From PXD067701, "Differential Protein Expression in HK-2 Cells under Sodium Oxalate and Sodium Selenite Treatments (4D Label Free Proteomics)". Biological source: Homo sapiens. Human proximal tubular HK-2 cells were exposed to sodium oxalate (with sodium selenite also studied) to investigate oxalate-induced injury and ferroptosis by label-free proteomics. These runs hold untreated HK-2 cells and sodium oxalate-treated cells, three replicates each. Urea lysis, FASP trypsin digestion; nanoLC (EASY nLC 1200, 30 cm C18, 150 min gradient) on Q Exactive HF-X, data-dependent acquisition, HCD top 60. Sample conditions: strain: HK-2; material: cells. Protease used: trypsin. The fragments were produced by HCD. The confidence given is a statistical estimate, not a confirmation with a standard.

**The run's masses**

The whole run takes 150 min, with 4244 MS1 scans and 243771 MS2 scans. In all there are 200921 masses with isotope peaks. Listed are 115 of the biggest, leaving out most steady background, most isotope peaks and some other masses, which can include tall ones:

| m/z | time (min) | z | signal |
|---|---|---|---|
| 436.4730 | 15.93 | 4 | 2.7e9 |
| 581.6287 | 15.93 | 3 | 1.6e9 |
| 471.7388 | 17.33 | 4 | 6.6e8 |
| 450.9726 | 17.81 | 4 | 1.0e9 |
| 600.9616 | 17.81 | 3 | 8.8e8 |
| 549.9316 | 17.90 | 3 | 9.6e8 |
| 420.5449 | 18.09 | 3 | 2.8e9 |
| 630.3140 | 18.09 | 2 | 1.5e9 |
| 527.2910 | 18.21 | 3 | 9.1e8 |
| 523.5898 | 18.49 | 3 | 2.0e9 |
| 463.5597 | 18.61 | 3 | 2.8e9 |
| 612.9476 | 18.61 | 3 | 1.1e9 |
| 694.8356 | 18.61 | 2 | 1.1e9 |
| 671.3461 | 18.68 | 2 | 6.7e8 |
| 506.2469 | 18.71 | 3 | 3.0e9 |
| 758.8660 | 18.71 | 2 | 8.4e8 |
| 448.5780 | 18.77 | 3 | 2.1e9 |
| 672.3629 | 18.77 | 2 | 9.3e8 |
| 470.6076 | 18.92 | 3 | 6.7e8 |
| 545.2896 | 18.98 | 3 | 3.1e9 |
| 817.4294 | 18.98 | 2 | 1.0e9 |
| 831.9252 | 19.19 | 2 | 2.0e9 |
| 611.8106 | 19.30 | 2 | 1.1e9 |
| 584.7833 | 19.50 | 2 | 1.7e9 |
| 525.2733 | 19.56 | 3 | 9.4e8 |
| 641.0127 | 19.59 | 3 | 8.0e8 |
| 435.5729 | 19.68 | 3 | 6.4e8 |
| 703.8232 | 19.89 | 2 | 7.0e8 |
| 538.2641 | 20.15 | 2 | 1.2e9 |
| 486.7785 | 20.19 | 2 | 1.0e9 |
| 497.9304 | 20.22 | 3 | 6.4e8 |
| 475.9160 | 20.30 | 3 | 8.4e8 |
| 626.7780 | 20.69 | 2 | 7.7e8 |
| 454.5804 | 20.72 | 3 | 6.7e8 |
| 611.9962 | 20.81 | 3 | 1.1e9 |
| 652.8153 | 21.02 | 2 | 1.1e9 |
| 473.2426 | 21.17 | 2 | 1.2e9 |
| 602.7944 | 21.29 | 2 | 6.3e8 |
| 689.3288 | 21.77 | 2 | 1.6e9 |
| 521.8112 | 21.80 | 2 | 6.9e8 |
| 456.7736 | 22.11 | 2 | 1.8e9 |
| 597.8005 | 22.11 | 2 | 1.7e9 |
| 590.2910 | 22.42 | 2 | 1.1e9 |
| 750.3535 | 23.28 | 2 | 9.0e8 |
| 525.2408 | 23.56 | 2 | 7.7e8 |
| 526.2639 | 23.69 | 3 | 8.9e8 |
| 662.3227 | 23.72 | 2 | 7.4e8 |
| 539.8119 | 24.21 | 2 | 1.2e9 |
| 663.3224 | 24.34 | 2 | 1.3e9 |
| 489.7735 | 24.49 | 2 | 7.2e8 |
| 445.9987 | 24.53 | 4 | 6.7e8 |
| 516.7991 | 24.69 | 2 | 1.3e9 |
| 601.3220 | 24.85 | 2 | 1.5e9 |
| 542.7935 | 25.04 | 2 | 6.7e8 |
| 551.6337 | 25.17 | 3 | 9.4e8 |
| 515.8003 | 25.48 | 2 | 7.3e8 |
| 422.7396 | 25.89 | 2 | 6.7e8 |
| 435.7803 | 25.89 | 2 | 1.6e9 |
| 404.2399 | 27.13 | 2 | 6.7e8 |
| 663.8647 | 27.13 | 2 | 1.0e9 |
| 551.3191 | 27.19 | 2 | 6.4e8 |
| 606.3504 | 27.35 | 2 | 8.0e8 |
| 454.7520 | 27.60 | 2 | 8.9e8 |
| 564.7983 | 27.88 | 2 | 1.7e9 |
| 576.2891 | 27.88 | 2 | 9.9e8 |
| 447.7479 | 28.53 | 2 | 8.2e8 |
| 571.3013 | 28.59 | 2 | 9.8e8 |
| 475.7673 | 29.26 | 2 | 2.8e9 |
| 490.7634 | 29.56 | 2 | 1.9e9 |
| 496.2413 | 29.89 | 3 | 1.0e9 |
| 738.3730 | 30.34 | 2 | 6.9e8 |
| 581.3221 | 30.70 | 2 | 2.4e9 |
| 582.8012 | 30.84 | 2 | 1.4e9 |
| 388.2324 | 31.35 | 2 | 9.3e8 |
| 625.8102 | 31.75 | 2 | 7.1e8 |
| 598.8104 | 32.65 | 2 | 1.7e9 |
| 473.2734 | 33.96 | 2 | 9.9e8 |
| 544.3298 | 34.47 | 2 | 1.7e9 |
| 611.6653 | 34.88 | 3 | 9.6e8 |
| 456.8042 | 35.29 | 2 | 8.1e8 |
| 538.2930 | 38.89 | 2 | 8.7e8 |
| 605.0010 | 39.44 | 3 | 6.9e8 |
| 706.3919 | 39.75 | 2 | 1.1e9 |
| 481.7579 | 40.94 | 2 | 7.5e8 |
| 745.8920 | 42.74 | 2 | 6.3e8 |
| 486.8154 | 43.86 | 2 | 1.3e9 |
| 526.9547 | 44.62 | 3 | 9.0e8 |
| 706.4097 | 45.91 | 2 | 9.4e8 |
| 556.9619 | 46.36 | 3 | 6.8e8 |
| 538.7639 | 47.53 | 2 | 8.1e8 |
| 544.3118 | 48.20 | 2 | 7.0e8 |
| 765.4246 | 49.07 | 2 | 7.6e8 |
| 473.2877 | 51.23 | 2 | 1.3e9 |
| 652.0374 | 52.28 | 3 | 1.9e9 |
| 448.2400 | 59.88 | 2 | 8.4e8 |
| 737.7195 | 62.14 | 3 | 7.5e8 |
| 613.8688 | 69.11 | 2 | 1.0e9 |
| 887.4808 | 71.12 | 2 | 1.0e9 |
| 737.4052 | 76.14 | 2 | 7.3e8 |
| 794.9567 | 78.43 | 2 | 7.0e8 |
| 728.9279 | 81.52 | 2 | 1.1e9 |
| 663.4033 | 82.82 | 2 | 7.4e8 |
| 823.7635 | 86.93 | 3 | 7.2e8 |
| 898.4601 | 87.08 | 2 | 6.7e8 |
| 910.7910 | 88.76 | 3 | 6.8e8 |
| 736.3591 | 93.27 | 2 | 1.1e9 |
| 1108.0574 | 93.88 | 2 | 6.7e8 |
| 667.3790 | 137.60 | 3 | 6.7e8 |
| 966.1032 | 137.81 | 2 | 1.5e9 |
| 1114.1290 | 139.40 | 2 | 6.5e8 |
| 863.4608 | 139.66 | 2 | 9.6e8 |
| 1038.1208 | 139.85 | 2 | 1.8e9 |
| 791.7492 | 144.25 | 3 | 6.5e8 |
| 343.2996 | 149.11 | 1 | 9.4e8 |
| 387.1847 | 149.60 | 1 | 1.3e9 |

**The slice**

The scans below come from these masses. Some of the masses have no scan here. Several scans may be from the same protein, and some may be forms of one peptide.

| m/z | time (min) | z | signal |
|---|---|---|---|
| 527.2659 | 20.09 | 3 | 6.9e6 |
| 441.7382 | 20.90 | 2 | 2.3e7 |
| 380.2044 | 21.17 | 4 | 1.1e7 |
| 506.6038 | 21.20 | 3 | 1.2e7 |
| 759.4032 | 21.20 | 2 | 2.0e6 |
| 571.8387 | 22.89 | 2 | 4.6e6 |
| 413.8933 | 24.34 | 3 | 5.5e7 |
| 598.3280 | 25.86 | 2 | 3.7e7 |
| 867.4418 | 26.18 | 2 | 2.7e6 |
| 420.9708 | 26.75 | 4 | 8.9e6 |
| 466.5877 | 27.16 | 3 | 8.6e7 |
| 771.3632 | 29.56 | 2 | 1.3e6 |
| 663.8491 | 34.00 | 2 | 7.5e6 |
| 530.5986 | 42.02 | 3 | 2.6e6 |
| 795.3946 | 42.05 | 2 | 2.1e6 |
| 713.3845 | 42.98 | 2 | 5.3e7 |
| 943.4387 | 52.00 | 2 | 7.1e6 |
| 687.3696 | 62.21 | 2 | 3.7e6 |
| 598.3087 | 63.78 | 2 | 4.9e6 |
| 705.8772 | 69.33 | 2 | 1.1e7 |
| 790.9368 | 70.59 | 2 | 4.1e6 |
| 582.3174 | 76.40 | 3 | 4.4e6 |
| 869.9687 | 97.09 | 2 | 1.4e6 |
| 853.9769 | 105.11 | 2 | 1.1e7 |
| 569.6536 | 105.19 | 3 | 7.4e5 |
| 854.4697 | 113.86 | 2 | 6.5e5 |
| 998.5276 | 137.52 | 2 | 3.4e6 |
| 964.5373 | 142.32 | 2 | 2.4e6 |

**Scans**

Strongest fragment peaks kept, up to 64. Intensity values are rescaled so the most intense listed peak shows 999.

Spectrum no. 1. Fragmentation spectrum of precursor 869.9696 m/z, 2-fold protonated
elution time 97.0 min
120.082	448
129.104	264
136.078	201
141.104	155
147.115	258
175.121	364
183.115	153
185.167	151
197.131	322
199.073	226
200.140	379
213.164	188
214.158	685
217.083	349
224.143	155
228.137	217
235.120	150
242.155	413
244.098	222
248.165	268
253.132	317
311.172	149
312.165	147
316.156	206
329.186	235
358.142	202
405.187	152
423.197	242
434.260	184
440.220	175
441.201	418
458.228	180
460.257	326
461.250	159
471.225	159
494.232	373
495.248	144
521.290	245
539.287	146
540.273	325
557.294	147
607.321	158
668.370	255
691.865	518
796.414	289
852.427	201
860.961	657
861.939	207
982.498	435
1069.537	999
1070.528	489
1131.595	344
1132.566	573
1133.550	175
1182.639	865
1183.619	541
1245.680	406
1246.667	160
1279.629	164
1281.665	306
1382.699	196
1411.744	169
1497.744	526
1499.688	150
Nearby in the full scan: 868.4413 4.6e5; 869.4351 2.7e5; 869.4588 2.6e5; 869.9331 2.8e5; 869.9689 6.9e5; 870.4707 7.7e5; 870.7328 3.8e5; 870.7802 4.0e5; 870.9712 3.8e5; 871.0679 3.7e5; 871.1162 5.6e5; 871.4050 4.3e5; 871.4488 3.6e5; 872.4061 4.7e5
Best hit: QLSEVLSWQFSSVTK [firm]
From: Signal transducer and activator of transcription 1-alpha/beta (STAT1, P42224)
Fragment ions:
120.082 → imm(F)
129.104 → y1-H2O
147.115 → y1
199.073 → SE-H2O internal
214.158 → a2
217.083 → SE internal
224.143 → b2-H2O
242.155 → b2
248.165 → y2
311.172 → b3-H2O
329.186 → b3
434.260 → y4
440.220 → b4-H2O
441.201 → b4-NH3
458.228 → b4
521.290 → y5
539.287 → b5-H2O
540.273 → b5-NH3
557.294 → b5
668.370 → y6
796.414 → y7
860.961 → p-H2O²⁺
982.498 → y8
1069.537 → y9
1182.639 → y10
1281.665 → y11
1497.744 → y13

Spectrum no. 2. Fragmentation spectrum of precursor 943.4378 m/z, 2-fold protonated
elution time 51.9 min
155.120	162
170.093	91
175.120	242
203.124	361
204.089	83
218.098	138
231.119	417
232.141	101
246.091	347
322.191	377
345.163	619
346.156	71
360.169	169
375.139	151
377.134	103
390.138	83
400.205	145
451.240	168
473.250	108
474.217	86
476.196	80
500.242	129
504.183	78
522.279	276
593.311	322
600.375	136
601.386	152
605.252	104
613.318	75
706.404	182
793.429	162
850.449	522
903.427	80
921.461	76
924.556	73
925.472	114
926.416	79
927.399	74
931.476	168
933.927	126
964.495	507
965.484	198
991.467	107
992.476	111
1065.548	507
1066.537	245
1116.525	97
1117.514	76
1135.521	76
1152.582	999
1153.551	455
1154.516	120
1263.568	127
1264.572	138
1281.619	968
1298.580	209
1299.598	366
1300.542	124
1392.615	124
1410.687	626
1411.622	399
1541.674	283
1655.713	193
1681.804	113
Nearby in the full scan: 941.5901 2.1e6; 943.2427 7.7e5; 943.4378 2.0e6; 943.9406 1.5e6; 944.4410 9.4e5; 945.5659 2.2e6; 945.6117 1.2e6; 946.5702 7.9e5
Best hit: VMNMEESTNGSLAAEFR [firm]
From: Signal transducer and activator of transcription 1-alpha/beta (STAT1, P42224)
Fragment ions:
175.120 → y1
203.124 → a2
218.098 → MN-CO internal
231.119 → b2
246.091 → MN internal
322.191 → y2
345.163 → b3
375.139 → NME internal
377.134 → MNM internal
390.138 → MEE internal
451.240 → y3
504.183 → NMEE internal
522.279 → y4
593.311 → y5
605.252 → b5
706.404 → y6
793.429 → y7
850.449 → y8
964.495 → y9
1065.548 → y10
1152.582 → y11
1281.619 → y12

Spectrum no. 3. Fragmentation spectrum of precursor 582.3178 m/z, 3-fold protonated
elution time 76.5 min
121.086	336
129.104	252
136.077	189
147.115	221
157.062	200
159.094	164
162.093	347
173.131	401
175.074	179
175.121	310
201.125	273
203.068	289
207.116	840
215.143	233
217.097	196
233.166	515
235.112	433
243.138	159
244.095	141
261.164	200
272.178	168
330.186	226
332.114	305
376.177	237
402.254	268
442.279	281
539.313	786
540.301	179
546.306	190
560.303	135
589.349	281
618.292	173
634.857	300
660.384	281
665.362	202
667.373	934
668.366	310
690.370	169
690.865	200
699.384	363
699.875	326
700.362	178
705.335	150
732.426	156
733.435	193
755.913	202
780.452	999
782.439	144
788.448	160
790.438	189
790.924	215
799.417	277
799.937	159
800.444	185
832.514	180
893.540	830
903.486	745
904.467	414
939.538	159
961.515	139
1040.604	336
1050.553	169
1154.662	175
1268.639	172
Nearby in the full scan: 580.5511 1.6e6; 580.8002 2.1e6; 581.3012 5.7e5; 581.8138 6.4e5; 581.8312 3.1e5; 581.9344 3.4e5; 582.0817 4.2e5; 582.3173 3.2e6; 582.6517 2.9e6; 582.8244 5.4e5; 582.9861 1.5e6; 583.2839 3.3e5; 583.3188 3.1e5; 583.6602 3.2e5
Best hit: FSLENNFLLQHNIR [firm]
From: Signal transducer and activator of transcription 1-alpha/beta (STAT1, P42224)
Fragment ions:
173.131 → SL-CO internal
175.121 → y1
201.125 → SL internal
207.116 → a2
215.143 → LE-CO internal
217.097 → b2-H2O
233.166 → FL-CO internal
235.112 → b2
243.138 → LE internal
244.095 → EN internal
261.164 → FL internal
330.186 → b3-H2O
402.254 → y3
539.313 → y4
634.857 → y10²⁺
667.373 → y5
690.370 → y11-H2O²⁺
690.865 → y11-NH3²⁺
699.384 → y11²⁺
705.335 → b6
755.913 → y12²⁺
780.452 → y6
790.438 → y13-H2O²⁺
790.924 → y13-NH3²⁺
799.417 → y13²⁺
893.540 → y7
1040.604 → y8
1154.662 → y9

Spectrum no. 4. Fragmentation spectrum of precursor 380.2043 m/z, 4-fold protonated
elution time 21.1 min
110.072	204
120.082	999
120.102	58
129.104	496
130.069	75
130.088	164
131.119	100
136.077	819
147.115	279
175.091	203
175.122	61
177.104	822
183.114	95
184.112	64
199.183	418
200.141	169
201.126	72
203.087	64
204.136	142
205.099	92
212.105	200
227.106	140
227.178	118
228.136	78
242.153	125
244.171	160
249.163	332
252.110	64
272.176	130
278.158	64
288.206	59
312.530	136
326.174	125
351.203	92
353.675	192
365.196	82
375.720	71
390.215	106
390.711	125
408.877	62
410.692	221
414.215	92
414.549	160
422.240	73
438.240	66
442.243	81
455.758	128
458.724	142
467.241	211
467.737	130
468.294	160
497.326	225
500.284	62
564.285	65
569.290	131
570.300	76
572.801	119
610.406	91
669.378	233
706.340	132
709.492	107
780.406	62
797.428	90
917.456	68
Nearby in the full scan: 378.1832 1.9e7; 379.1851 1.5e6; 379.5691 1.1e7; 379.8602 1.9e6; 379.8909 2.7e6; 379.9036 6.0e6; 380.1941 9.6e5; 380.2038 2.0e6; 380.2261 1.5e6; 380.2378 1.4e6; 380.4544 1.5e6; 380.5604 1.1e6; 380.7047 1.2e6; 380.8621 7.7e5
Best hit: LYPNIDKDHAFGK [good]
From: Signal transducer and activator of transcription 1-alpha/beta (STAT1, P42224)
Fragment ions:
110.072 → imm(H)
120.082 → imm(F)
129.104 → y1-H2O
130.088 → y1-NH3
136.077 → imm(Y)
147.115 → y1
204.136 → y2
249.163 → a2
351.203 → y3
414.215 → b7-NH3²⁺
414.549 → y11³⁺
422.240 → y4
564.285 → y10-NH3²⁺
572.801 → y10²⁺
917.456 → y8

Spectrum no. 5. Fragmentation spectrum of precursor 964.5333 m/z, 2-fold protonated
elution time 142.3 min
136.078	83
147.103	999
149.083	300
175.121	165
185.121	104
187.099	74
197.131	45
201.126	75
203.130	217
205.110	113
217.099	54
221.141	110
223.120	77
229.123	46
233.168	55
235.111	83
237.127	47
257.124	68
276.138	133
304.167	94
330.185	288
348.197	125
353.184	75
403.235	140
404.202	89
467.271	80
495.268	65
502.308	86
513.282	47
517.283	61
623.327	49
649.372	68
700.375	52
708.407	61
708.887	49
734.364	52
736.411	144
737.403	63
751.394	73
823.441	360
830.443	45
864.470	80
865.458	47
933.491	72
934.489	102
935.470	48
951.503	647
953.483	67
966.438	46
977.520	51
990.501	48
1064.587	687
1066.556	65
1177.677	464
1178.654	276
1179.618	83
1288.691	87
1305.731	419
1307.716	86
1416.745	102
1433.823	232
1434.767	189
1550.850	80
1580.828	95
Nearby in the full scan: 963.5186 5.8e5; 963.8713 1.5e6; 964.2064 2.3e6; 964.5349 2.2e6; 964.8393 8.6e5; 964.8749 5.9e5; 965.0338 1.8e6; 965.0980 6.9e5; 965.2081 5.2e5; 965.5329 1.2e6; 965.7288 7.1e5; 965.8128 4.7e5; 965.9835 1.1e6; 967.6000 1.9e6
Best hit: FSLFQQLIQSSFVVER [firm]
From: Signal transducer and activator of transcription 1-alpha/beta (STAT1, P42224)
Fragment ions:
175.121 → y1
201.126 → SL internal
217.099 → b2-H2O
229.123 → VE internal
235.111 → b2
276.138 → FQ internal
304.167 → y2
330.185 → b3-H2O
348.197 → b3
403.235 → y3
404.202 → FQQ internal
467.271 → a4
495.268 → b4
502.308 → y4
517.283 → LFQQ internal
623.327 → b5
649.372 → y5
708.887 → y12-NH3²⁺
734.364 → b6-NH3
736.411 → y6
751.394 → b6
823.441 → y7
864.470 → b7
933.491 → y8-H2O
934.489 → y8-NH3
951.503 → y8
1064.587 → y9
1177.677 → y10
1288.691 → y11-NH3
1305.731 → y11

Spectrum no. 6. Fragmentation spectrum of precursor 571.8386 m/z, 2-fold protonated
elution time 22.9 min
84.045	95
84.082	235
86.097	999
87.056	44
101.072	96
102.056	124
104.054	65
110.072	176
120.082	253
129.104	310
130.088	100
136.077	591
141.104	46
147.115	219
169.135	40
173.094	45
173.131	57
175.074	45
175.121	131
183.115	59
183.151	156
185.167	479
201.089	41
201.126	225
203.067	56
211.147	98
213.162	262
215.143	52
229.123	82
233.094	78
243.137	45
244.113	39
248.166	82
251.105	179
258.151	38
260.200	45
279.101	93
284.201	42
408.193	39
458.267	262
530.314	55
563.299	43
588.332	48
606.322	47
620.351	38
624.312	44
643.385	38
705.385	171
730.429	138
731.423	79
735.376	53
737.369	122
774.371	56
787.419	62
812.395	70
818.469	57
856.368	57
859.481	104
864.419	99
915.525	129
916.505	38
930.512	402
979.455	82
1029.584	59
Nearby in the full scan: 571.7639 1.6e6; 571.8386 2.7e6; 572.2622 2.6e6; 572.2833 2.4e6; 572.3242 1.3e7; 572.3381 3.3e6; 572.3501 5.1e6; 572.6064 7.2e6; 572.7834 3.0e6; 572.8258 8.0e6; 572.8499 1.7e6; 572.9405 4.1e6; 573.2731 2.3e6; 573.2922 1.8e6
Best hit: IVAESLQQVR [firm]
From: Signal transducer and activator of transcription 1-alpha/beta (STAT1, P42224)
Fragment ions:
84.045 → imm(E-H2O)
86.097 → imm(L/I)
101.072 → imm(Q)
102.056 → imm(E)
175.121 → y1
185.167 → a2
213.162 → b2
284.201 → b3
530.314 → y4
730.429 → y6
859.481 → y7
930.512 → y8
1029.584 → y9

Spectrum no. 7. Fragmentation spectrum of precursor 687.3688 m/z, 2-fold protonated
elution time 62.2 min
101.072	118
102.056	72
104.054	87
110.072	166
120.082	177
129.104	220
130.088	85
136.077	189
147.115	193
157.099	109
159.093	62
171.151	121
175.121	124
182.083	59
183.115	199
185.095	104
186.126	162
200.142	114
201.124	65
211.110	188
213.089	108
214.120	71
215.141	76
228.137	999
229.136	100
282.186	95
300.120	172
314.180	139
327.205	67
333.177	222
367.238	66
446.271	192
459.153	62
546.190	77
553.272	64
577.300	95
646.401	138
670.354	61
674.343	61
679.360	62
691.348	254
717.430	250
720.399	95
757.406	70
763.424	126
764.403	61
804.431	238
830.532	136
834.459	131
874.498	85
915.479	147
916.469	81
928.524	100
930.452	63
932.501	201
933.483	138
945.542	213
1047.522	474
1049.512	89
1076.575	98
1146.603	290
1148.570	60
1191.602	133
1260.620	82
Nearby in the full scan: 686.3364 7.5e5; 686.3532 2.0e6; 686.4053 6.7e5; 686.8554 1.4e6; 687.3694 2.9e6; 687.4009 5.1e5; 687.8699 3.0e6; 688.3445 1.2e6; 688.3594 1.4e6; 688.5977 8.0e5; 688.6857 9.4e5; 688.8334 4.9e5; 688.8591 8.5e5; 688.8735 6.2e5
Best hit: LNVDQLNMLGEK [firm]
From: Signal transducer and activator of transcription 1-alpha/beta (STAT1, P42224)
Fragment ions:
101.072 → imm(Q)
102.056 → imm(E)
104.054 → imm(M)
129.104 → y1-H2O
130.088 → y1-NH3
147.115 → y1
200.142 → a2
211.110 → b2-NH3
228.137 → b2
327.205 → b3
333.177 → y3
446.271 → y4
553.272 → b5-NH3
577.300 → y5
691.348 → y6
804.431 → y7
915.479 → y8-NH3
932.501 → y8
1047.522 → y9
1146.603 → y10
1260.620 → y11

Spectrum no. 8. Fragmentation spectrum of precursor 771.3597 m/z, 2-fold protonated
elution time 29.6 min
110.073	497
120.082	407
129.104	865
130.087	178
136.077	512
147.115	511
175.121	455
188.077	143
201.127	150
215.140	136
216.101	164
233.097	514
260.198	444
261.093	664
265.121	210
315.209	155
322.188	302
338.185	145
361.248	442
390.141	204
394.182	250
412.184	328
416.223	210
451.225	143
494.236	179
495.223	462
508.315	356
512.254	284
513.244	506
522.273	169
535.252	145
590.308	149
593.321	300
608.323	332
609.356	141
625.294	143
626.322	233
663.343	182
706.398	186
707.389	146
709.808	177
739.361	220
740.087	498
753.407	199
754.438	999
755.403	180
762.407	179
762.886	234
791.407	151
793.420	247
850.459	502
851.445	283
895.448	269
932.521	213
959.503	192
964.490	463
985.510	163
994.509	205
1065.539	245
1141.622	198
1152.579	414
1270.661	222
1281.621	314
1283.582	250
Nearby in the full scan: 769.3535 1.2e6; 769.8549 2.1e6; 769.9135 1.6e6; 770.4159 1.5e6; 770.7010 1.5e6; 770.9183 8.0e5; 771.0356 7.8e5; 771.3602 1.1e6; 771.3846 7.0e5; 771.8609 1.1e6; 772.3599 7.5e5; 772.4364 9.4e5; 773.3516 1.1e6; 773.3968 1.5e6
Relative to scan 2, this peptide measures about 344.16 Da lighter. Recurring here: scan 2's y5, y6, y7, y8, y9, y10, y11 and y12. Moved by the same mass: scan 2's b5 to 261.093 (b2 here).
Best hit: MEESTNGSLAAEFR [firm]
From: Signal transducer and activator of transcription 1-alpha/beta (STAT1, P42224)
Fragment ions:
120.082 → imm(F)
175.121 → y1
233.097 → a2
261.093 → b2
322.188 → y2
390.141 → b3
451.225 → y3
522.273 → y4
593.321 → y5
706.398 → y6
793.420 → y7
850.459 → y8
964.490 → y9
1065.539 → y10
1152.579 → y11
1281.621 → y12

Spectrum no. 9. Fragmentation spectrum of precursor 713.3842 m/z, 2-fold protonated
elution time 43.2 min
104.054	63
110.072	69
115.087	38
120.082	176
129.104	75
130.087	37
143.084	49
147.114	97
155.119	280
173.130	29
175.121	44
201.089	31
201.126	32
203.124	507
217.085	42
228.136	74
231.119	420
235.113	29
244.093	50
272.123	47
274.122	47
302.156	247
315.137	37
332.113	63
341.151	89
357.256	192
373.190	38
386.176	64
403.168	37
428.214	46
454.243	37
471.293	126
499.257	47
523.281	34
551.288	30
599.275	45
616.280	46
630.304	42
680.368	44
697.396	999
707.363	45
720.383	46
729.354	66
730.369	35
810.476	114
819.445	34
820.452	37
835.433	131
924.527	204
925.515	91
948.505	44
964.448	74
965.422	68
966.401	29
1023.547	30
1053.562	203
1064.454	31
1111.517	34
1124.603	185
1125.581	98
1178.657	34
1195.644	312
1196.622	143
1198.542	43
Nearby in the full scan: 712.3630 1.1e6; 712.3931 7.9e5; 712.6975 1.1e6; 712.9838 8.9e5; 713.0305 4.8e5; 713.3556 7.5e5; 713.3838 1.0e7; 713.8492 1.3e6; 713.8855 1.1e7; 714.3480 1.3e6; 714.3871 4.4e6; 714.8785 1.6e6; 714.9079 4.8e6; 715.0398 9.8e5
Best hit: VMAAENIPENPLK [firm]
From: Signal transducer and activator of transcription 1-alpha/beta (STAT1, P42224)
Fragment ions:
104.054 → imm(M)
115.087 → AA-CO internal
129.104 → y1-H2O
130.087 → y1-NH3
143.084 → AA internal
147.114 → y1
201.089 → AE internal
203.124 → a2
228.136 → NI internal
231.119 → b2
244.093 → EN internal
274.122 → MAA internal
302.156 → b3
341.151 → PEN internal
357.256 → y3
373.190 → b4
403.168 → MAAE internal
428.214 → AENI internal
454.243 → y8-NH3²⁺
471.293 → y4
551.288 → PENPL internal
616.280 → b6
680.368 → y6-NH3
697.396 → y6
729.354 → b7
810.476 → y7
924.527 → y8
1053.562 → y9
1124.603 → y10
1195.644 → y11

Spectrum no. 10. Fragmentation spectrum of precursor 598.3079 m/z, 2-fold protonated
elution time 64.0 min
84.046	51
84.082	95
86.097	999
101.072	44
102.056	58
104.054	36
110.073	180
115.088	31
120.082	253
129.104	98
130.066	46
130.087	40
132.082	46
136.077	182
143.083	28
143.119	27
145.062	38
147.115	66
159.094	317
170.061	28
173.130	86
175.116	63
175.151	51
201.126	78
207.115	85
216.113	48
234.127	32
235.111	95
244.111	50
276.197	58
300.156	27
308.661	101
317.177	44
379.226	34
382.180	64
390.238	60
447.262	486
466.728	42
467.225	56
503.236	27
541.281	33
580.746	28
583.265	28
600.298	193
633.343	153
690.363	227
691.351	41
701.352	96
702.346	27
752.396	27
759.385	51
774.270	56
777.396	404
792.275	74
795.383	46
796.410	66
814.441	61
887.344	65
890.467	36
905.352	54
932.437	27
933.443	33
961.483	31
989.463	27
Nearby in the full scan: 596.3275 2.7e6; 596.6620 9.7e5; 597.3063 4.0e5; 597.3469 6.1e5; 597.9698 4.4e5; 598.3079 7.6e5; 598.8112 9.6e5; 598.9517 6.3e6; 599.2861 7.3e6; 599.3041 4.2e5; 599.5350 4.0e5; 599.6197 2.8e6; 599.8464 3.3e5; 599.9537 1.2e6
Best hit: SFFLTPPC(cam)AR [fair]
From: Signal transducer and activator of transcription 1-alpha/beta (STAT1, P42224), if the peptide is right
Fragment ions:
86.097 → imm(L/I)
120.082 → imm(F)
175.116 → y1
207.115 → a2
235.111 → b2
382.180 → b3
503.236 → y4
583.265 → y5-NH3
600.298 → y5
701.352 → y6
796.410 → y7-H2O
814.441 → y7
932.437 → b8-H2O
961.483 → y8

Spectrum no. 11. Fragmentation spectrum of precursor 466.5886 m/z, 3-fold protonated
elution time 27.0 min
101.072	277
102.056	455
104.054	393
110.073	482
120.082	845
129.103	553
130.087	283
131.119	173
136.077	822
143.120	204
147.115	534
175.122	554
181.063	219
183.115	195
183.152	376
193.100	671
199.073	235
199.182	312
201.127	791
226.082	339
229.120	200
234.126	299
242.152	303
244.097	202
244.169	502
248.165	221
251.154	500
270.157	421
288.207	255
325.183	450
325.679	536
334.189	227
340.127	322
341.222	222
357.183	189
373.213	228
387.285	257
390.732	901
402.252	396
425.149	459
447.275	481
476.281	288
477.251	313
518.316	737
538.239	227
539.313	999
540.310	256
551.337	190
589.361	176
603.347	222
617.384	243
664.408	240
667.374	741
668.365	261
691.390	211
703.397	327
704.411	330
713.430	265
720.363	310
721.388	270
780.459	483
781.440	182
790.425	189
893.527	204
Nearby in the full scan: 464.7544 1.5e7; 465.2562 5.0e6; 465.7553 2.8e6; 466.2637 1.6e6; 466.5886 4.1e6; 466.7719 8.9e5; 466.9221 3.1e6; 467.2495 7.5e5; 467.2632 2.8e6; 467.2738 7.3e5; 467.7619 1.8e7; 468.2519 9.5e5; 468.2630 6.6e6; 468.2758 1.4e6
Relative to scan 3, the neutral mass is about 347.19 Da lighter. Recurring here: that scan's y1, y3, y4, y5 and y6.
Best hit: ENNFLLQHNIR [firm]
From: Signal transducer and activator of transcription 1-alpha/beta (STAT1, P42224)
Fragment ions:
101.072 → imm(Q)
102.056 → a1
110.073 → imm(H)
120.082 → imm(F)
175.122 → y1
226.082 → b2-H2O
244.097 → b2
270.157 → y4²⁺
288.207 → y2
325.679 → y5-NH3²⁺
334.189 → y5²⁺
340.127 → b3-H2O
390.732 → y6²⁺
402.252 → y3
447.275 → y7²⁺
539.313 → y4
667.374 → y5
780.459 → y6

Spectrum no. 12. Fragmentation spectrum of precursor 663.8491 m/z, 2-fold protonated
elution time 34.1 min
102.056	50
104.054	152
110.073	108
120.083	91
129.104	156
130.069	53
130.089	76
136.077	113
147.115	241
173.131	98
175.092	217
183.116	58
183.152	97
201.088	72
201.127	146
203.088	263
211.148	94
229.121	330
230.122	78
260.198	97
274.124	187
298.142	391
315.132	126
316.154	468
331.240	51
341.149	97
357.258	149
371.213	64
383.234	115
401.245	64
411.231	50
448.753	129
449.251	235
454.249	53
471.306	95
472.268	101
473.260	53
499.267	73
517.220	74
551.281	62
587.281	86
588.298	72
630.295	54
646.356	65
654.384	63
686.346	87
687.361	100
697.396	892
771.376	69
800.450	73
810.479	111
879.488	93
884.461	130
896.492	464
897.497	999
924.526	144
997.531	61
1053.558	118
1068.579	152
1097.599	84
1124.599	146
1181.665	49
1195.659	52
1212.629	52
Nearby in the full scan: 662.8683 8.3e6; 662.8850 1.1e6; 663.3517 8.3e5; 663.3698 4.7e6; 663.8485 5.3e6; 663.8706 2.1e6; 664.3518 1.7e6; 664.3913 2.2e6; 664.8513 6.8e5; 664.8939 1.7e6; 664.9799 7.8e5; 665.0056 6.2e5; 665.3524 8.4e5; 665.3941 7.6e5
Compared with scan 9, the neutral mass is about 99.07 Da lighter. Recurring here: that scan's y1, y3, y6, y7, y8, y9, y10 and y11. Moved by the same mass: that scan's b3 to 203.088 (b2 here), b4 to 274.124 (b3 here), b6 to 517.220 (b5 here), b7 to 630.295 (b6 here).
Best hit: MAAENIPENPLK [firm]
From: Signal transducer and activator of transcription 1-alpha/beta (STAT1, P42224)
Fragment ions:
102.056 → imm(E)
104.054 → imm(M)
129.104 → y1-H2O
130.089 → y1-NH3
147.115 → y1
175.092 → a2
203.088 → b2
260.198 → y2
274.124 → b3
315.132 → AEN internal
341.149 → PEN internal
357.258 → y3
454.249 → y8-NH3²⁺
517.220 → b5
630.295 → b6
697.396 → y6
810.479 → y7
924.526 → y8
1053.558 → y9
1124.599 → y10
1195.659 → y11

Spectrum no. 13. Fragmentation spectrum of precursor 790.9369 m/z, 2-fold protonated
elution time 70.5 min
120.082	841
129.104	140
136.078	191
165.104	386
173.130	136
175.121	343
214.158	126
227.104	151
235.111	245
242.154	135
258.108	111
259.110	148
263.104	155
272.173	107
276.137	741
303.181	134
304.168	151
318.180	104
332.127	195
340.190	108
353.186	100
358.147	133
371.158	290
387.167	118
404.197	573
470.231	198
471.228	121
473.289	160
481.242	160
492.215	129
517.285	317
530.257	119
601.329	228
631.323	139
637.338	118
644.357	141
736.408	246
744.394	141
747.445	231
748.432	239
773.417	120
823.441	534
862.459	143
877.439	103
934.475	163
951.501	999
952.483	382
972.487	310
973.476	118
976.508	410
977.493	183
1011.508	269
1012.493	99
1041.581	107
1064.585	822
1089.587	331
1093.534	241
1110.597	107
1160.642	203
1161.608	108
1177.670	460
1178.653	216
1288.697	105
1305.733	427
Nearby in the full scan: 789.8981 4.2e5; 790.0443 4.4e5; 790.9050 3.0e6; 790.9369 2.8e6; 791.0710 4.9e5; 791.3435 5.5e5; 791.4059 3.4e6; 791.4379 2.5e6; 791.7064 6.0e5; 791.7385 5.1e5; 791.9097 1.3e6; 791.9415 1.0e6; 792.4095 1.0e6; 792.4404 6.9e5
Against scan 5, the neutral mass is about 347.19 Da lighter. The peaks in common include that scan's y1, y2, y6, y7, y8, y9, y10 and y11. Moved by the same mass: that scan's b5 to 276.137 (b2 here), b6 to 404.197 (b3 here), b7 to 517.285 (b4 here).
Best hit: FQQLIQSSFVVER [firm]
From: Signal transducer and activator of transcription 1-alpha/beta (STAT1, P42224)
Fragment ions:
120.082 → imm(F)
175.121 → y1
214.158 → QL-CO internal
235.111 → SF internal
242.154 → QL internal
259.110 → b2-NH3
276.137 → b2
304.168 → y2
387.167 → b3-NH3
404.197 → b3
517.285 → b4
736.408 → y6
823.441 → y7
934.475 → y8-NH3
951.501 → y8
1064.585 → y9
1160.642 → y10-NH3
1161.608 → b10-NH3
1177.670 → y10
1288.697 → y11-NH3
1305.733 → y11

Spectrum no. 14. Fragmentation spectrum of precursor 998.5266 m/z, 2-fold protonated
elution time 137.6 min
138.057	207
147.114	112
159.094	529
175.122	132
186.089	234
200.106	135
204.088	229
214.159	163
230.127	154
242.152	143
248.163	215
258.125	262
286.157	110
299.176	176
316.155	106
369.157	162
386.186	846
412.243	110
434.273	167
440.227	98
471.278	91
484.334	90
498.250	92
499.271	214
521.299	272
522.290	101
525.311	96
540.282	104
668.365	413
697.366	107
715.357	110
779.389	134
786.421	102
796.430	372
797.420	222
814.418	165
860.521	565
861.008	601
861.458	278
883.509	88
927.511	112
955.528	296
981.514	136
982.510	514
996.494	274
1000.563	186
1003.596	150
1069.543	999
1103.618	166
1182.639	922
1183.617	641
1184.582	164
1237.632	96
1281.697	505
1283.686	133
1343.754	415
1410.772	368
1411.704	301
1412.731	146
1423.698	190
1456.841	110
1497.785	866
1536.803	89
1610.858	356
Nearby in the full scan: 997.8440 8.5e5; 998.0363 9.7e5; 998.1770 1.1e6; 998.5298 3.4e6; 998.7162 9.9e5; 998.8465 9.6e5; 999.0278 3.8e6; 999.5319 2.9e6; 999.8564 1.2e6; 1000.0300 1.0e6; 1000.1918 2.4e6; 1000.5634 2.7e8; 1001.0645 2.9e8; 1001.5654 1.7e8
Relative to scan 1, this peptide measures about 257.11 Da heavier. The peaks in common include scan 1's y1, y2, y5, y6, y7, y8, y9 and y10. Moved by the same mass: that scan's b2 to 499.271 (b4 here), b5 to 814.418 (b7 here).
Best hit: WAQLSEVLSWQFSSVTK [firm]
From: Signal transducer and activator of transcription 1-alpha/beta (STAT1, P42224)
Fragment ions:
147.114 → y1
159.094 → imm(W)
200.106 → AQ internal
214.159 → QL-CO internal
242.152 → QL internal
248.163 → y2
258.125 → b2
316.155 → SEV internal
369.157 → b3-NH3
386.186 → b3
471.278 → a4
499.271 → b4
521.299 → y5
668.365 → y6
697.366 → y12-NH3²⁺
786.421 → a7
796.430 → y7
797.420 → y14-NH3²⁺
814.418 → b7
861.458 → y15-NH3²⁺
927.511 → b8
982.510 → y8
1069.543 → y9
1182.639 → y10
1281.697 → y11
1497.785 → y13
1610.858 → y14

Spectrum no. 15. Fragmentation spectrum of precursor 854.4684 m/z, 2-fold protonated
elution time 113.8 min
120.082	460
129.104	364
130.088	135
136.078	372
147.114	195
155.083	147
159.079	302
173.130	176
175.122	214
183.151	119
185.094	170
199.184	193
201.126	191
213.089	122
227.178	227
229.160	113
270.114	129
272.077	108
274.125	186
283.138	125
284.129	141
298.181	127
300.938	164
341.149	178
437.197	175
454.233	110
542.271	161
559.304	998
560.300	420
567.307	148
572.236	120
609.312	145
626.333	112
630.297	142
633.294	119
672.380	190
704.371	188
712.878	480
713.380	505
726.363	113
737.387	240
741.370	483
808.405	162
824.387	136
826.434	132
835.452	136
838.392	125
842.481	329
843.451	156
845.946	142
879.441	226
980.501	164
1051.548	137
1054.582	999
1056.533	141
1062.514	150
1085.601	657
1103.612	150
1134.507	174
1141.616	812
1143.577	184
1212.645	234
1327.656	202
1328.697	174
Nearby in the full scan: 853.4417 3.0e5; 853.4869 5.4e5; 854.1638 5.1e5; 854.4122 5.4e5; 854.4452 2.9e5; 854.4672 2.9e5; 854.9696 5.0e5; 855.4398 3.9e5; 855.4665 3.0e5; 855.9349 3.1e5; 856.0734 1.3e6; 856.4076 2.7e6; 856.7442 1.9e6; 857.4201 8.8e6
Best hit: LLGPN(deam)ASPDGLIPWTR [firm]
From: Signal transducer and activator of transcription 1-alpha/beta (STAT1, P42224)
Fragment ions:
175.122 → y1
199.184 → a2
227.178 → b2
341.149 → GPN(deam)A internal
542.271 → y4-NH3
559.304 → y4
567.307 → b6
672.380 → y5
712.878 → y13²⁺
713.380 → y13²⁺+i
741.370 → y14²⁺
842.481 → y7
845.946 → p-NH3²⁺
1054.582 → y9
1141.616 → y10
1212.645 → y11
1327.656 → y12

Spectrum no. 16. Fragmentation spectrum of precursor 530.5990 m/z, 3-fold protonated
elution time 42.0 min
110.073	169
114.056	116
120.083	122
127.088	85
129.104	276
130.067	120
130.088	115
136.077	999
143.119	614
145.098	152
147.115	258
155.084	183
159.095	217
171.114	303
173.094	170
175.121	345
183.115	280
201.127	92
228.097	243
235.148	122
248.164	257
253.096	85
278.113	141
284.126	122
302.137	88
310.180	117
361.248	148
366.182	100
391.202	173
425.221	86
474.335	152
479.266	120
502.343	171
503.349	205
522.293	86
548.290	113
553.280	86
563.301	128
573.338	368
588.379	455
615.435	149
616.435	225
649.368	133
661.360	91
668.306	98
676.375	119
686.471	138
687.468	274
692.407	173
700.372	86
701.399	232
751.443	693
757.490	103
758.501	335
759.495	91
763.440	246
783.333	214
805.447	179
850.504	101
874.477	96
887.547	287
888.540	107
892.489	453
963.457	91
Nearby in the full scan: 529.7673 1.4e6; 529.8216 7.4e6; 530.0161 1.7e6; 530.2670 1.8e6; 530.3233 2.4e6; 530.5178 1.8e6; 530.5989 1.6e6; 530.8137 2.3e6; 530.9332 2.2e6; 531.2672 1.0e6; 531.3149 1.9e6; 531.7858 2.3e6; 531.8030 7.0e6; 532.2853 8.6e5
Best hit: HDLLSQLDDQYSR [good]
From: Signal transducer and activator of transcription 1-alpha/beta (STAT1, P42224)
Fragment ions:
110.073 → imm(H)
136.077 → imm(Y)
175.121 → y1
253.096 → b2
366.182 → b3
425.221 → y3
479.266 → b4
548.290 → b5-H2O
553.280 → y4
668.306 → y5
783.333 → y6

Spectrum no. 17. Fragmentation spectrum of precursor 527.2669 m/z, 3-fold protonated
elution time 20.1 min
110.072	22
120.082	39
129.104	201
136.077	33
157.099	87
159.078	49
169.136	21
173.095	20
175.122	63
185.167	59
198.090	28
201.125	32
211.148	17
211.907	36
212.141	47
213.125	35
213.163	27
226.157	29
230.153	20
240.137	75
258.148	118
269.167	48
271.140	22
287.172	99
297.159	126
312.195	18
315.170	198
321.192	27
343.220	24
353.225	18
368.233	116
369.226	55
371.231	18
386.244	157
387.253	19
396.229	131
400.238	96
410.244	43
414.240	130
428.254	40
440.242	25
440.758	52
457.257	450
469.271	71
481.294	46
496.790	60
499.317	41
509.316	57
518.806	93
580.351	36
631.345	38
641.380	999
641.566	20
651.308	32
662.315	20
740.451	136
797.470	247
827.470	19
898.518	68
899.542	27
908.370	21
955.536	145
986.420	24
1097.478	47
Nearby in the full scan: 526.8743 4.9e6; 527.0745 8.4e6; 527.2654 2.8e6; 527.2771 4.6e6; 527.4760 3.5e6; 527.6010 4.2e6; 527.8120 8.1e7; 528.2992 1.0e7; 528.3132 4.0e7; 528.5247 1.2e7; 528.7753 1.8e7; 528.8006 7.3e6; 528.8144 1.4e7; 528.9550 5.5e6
Best hit: EKPKPDAYDMMVR [good]
From: Nucleolar protein 14 (NOP14, P78316)
Fragment ions:
136.077 → imm(Y)
175.122 → y1
230.153 → a2
240.137 → b2-H2O
258.148 → b2
580.351 → b5
651.308 → y5
1097.478 → y9

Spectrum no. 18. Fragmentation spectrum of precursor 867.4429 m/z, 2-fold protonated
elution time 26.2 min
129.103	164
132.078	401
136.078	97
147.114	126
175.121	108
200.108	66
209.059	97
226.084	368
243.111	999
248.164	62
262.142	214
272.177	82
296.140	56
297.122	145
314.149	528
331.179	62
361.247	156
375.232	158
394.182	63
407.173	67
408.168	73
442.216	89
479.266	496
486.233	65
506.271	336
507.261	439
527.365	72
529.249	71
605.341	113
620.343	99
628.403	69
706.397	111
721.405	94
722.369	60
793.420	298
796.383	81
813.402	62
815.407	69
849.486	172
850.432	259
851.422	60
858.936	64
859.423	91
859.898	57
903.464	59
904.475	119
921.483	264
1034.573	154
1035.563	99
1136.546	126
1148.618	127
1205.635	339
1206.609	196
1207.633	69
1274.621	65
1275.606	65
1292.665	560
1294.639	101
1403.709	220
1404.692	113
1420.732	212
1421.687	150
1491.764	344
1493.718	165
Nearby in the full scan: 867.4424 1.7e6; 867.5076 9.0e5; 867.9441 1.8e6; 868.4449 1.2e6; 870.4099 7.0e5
Best hit: NQAQSGNIQSTVMLDK [firm]
From: Signal transducer and activator of transcription 1-alpha/beta (STAT1, P42224)
Fragment ions:
129.103 → y1-H2O
147.114 → y1
226.084 → b2-NH3
243.111 → b2
262.142 → y2
296.140 → b3-H2O
297.122 → b3-NH3
314.149 → b3
375.232 → y3
506.271 → y4
529.249 → b5
605.341 → y5
706.397 → y6
793.420 → y7
813.402 → b8
903.464 → y8-H2O
921.483 → y8
1034.573 → y9
1148.618 → y10
1205.635 → y11
1292.665 → y12
1403.709 → y13-NH3
1420.732 → y13
1491.764 → y14

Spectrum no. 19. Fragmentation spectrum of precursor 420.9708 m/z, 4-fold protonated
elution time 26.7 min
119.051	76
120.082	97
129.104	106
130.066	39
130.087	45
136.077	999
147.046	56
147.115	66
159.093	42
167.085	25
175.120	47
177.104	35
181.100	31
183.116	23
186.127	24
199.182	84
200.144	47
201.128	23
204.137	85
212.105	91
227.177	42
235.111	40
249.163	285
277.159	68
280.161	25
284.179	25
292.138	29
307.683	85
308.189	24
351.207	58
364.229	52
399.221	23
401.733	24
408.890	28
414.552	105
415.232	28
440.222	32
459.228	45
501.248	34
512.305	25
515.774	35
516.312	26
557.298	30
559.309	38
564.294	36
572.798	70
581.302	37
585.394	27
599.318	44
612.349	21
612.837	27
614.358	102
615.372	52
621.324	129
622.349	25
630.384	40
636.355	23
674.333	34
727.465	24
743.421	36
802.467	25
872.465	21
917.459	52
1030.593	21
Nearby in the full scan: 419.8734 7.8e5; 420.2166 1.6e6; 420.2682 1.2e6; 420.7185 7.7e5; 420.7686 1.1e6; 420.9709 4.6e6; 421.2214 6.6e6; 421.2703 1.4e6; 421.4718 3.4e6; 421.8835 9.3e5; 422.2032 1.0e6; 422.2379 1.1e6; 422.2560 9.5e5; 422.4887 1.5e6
Relative to scan 4, this peptide measures about 163.07 Da heavier. Recurring here: scan 4's y1, y2, y3, y8, y10²⁺ and y11³⁺.
Best hit: YLYPNIDKDHAFGK [firm]
From: Signal transducer and activator of transcription 1-alpha/beta (STAT1, P42224)
Fragment ions:
120.082 → imm(F)
129.104 → y1-H2O
130.087 → y1-NH3
136.077 → imm(Y)
147.115 → y1
186.127 → y2-H2O
204.137 → y2
212.105 → PN internal
249.163 → a2
277.159 → b2
351.207 → y3
414.552 → y11³⁺
440.222 → b3
459.228 → y8²⁺
515.774 → y9²⁺
559.309 → y5
572.798 → y10²⁺
621.324 → y11²⁺
674.333 → y6
917.459 → y8

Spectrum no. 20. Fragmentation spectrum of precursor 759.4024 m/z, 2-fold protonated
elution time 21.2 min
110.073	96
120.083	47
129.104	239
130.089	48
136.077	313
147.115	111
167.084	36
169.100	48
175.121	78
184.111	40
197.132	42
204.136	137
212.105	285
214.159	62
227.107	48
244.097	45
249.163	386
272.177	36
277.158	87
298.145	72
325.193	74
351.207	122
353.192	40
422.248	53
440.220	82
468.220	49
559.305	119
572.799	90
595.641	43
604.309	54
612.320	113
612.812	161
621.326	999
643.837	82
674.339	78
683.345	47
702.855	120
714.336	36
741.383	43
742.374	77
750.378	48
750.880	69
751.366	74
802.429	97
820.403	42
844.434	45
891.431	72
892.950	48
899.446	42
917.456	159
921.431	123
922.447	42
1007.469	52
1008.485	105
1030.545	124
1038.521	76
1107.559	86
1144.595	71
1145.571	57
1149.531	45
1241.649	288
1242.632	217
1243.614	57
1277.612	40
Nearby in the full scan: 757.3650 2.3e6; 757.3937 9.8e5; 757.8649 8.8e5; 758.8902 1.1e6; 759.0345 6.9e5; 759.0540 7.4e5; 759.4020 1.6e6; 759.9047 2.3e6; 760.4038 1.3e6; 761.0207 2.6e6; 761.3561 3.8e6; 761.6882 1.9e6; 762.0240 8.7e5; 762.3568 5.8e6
Same neutral mass as scan 4, at another charge and at about the same time. The peaks in common include scan 4's y1, y2, y3, y4, y8 and y10²⁺.
Best hit: LYPNIDKDHAFGK [firm]
From: Signal transducer and activator of transcription 1-alpha/beta (STAT1, P42224)
Fragment ions:
110.073 → imm(H)
120.083 → imm(F)
129.104 → y1-H2O
130.089 → y1-NH3
136.077 → imm(Y)
147.115 → y1
184.111 → PN-CO internal
204.136 → y2
212.105 → PN internal
249.163 → a2
277.158 → b2
325.193 → PNI internal
351.207 → y3
422.248 → y4
440.220 → PNID internal
559.305 → y5
572.799 → y10²⁺
612.320 → y11-H2O²⁺
612.812 → y11-NH3²⁺
621.326 → y11²⁺
674.339 → y6
683.345 → PNIDKD internal
702.855 → y12²⁺
750.880 → p-NH3²⁺
802.429 → y7
899.446 → y8-H2O
917.456 → y8
1030.545 → y9
1144.595 → y10
1241.649 → y11

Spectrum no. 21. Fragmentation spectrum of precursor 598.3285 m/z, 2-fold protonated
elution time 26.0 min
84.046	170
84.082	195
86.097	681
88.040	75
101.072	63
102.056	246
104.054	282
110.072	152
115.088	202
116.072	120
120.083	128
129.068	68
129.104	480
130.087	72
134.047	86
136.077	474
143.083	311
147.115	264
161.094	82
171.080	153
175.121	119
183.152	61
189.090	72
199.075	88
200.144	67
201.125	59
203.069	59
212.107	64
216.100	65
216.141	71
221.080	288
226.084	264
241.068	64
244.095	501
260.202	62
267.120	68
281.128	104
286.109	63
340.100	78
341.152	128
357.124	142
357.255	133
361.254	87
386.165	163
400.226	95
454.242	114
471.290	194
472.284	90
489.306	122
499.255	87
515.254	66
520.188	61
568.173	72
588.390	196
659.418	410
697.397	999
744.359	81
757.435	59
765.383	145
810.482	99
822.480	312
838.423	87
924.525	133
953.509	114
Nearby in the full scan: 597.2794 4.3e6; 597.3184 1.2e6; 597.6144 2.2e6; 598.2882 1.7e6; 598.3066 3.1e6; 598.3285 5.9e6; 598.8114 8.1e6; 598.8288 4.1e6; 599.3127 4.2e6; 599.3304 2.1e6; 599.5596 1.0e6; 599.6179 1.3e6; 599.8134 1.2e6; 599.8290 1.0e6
Compared with scan 12, this peptide measures about 131.04 Da lighter. Recurring here: that scan's y1, y2, y3, y6, y7 and y8. Shifted by that mass: that scan's b3 to 143.083 (b2 here), b6 to 499.255 (b5 here).
Best hit: AAENIPENPLK [firm]
From: Signal transducer and activator of transcription 1-alpha/beta (STAT1, P42224)
Fragment ions:
84.046 → imm(E-H2O)
84.082 → imm(K-NH3)
86.097 → imm(L/I)
102.056 → imm(E)
115.088 → a2
129.104 → y1-H2O
130.087 → y1-NH3
143.083 → b2
147.115 → y1
260.202 → y2
341.152 → PEN internal
357.255 → y3
386.165 → b4
471.290 → y4
499.255 → b5
697.397 → y6
810.482 → y7
924.525 → y8

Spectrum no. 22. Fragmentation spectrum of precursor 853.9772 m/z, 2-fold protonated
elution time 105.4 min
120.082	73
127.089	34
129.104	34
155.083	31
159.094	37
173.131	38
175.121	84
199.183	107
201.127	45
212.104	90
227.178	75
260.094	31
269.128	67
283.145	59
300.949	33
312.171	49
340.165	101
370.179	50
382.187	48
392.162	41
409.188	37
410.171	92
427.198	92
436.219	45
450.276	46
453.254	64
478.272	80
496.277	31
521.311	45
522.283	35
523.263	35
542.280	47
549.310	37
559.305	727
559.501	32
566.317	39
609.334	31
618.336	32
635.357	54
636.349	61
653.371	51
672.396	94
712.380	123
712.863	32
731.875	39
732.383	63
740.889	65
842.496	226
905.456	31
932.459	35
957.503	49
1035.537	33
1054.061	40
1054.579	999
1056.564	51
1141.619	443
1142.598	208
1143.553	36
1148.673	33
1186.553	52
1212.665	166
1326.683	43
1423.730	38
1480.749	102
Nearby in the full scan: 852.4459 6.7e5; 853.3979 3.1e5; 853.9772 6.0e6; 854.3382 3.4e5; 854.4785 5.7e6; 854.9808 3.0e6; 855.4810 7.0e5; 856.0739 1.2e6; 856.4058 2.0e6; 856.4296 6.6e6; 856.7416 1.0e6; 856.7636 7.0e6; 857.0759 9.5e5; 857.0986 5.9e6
Against scan 15, this peptide measures about 0.98 Da lighter. Recurring here: that scan's b2, y1, y4, y5, y7, y9, y10 and y11. Moved by the same mass, divided by the ion's charge: scan 15's y12 to 1326.683, y13²⁺ to 712.380, y14²⁺ to 740.889.
Best hit: LLGPNASPDGLIPWTR [firm]
From: Signal transducer and activator of transcription 1-alpha/beta (STAT1, P42224)
Fragment ions:
127.089 → GP-CO internal
155.083 → GP internal
159.094 → imm(W)
175.121 → y1
199.183 → a2
212.104 → PN internal
227.178 → b2
269.128 → GPN internal
283.145 → PNA internal
340.165 → GPNA internal
370.179 → PNAS internal
478.272 → b5-NH3
542.280 → y4-NH3
549.310 → b6-NH3
559.305 → y4
635.357 → b7-H2O
636.349 → b7-NH3
653.371 → b7
672.396 → y5
712.380 → y13²⁺
731.875 → y14-H2O²⁺
732.383 → y14-NH3²⁺
740.889 → y14²⁺
842.496 → y7
905.456 → b10-NH3
1035.537 → b11
1054.579 → y9
1141.619 → y10
1212.665 → y11
1326.683 → y12
1423.730 → y13
1480.749 → y14

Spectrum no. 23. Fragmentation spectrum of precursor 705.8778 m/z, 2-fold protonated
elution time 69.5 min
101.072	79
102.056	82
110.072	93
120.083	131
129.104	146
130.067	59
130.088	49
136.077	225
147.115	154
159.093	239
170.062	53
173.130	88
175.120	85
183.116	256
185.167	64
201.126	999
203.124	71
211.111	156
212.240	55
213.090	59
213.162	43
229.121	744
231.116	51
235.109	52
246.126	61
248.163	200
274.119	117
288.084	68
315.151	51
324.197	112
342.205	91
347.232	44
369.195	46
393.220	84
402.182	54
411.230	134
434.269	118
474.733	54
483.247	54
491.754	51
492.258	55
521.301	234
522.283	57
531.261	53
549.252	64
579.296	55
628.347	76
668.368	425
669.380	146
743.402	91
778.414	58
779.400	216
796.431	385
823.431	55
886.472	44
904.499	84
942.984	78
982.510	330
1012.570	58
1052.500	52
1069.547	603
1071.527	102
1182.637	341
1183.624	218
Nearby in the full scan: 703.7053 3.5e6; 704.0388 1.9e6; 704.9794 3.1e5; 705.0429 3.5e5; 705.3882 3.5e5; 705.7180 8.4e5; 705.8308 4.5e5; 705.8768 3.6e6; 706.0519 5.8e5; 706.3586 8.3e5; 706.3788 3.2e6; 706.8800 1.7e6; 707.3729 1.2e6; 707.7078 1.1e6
Relative to scan 1, the neutral mass is about 328.18 Da lighter. Shared peaks include scan 1's y2, y4, y5, y6, y7, y8, y9 and y10.
Best hit: EVLSWQFSSVTK [firm]
From: Signal transducer and activator of transcription 1-alpha/beta (STAT1, P42224)
Fragment ions:
101.072 → imm(Q)
102.056 → a1
120.083 → imm(F)
129.104 → y1-H2O
130.088 → y1-NH3
147.115 → y1
159.093 → imm(W)
185.167 → VL-CO internal
201.126 → a2
211.111 → b2-H2O
213.162 → VL internal
229.121 → b2
235.109 → FS internal
248.163 → y2
315.151 → WQ internal
324.197 → b3-H2O
342.205 → b3
347.232 → y3
402.182 → SWQ internal
411.230 → b4-H2O
434.269 → y4
483.247 → y8-NH3²⁺
491.754 → y8²⁺
492.258 → y8²⁺+i
521.301 → y5
549.252 → SWQF internal
668.368 → y6
778.414 → y7-H2O
779.400 → y7-NH3
796.431 → y7
982.510 → y8
1069.547 → y9
1182.637 → y10

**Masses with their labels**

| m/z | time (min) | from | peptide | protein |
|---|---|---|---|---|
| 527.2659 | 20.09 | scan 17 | EKPKPDAYDMMVR | NOP14 |
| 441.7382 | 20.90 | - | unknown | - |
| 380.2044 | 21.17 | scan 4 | LYPNIDKDHAFGK | STAT1 |
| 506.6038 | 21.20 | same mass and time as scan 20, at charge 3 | LYPNIDKDHAFGK | STAT1 |
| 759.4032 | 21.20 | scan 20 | LYPNIDKDHAFGK | STAT1 |
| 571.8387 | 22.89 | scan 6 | IVAESLQQVR | STAT1 |
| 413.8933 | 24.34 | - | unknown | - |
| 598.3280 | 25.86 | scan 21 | AAENIPENPLK | STAT1 |
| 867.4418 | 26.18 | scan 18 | NQAQSGNIQSTVMLDK | STAT1 |
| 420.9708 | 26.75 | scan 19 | YLYPNIDKDHAFGK | STAT1 |
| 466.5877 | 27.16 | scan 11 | ENNFLLQHNIR | STAT1 |
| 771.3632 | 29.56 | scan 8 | MEESTNGSLAAEFR | STAT1 |
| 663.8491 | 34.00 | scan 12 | MAAENIPENPLK | STAT1 |
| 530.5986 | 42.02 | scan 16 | HDLLSQLDDQYSR | STAT1 |
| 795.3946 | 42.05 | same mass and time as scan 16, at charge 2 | HDLLSQLDDQYSR | STAT1 |
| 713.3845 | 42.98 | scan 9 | VMAAENIPENPLK | STAT1 |
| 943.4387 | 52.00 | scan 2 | VMNMEESTNGSLAAEFR | STAT1 |
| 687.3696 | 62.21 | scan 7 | LNVDQLNMLGEK | STAT1 |
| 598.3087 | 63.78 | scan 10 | SFFLTPPC(cam)AR (uncertain) | STAT1, if the peptide is right |
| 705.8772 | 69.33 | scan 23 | EVLSWQFSSVTK | STAT1 |
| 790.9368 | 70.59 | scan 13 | FQQLIQSSFVVER | STAT1 |
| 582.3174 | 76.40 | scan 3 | FSLENNFLLQHNIR | STAT1 |
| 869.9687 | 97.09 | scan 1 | QLSEVLSWQFSSVTK | STAT1 |
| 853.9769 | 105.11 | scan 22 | LLGPNASPDGLIPWTR | STAT1 |
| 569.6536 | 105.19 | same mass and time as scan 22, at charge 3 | LLGPNASPDGLIPWTR | STAT1 |
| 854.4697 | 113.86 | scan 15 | LLGPN(deam)ASPDGLIPWTR | STAT1 |
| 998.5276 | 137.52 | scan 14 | WAQLSEVLSWQFSSVTK | STAT1 |
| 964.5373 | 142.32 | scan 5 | FSLFQQLIQSSFVVER | STAT1 |

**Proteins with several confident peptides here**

- Scans 1, 2, 3, 4, 5, 6, 7, 8, 9, 11, 12, 13, 14, 15, 16, 18, 19, 20, 21, 22 and 23: 19 peptides of Signal transducer and activator of transcription 1-alpha/beta (STAT1, P42224). These scans cover residues 58-84, 123-138, 265-274, 306-321, 389-405, 495-511, 514-541 and 653-679 of its 750 residues. Scan 10 may belong here too.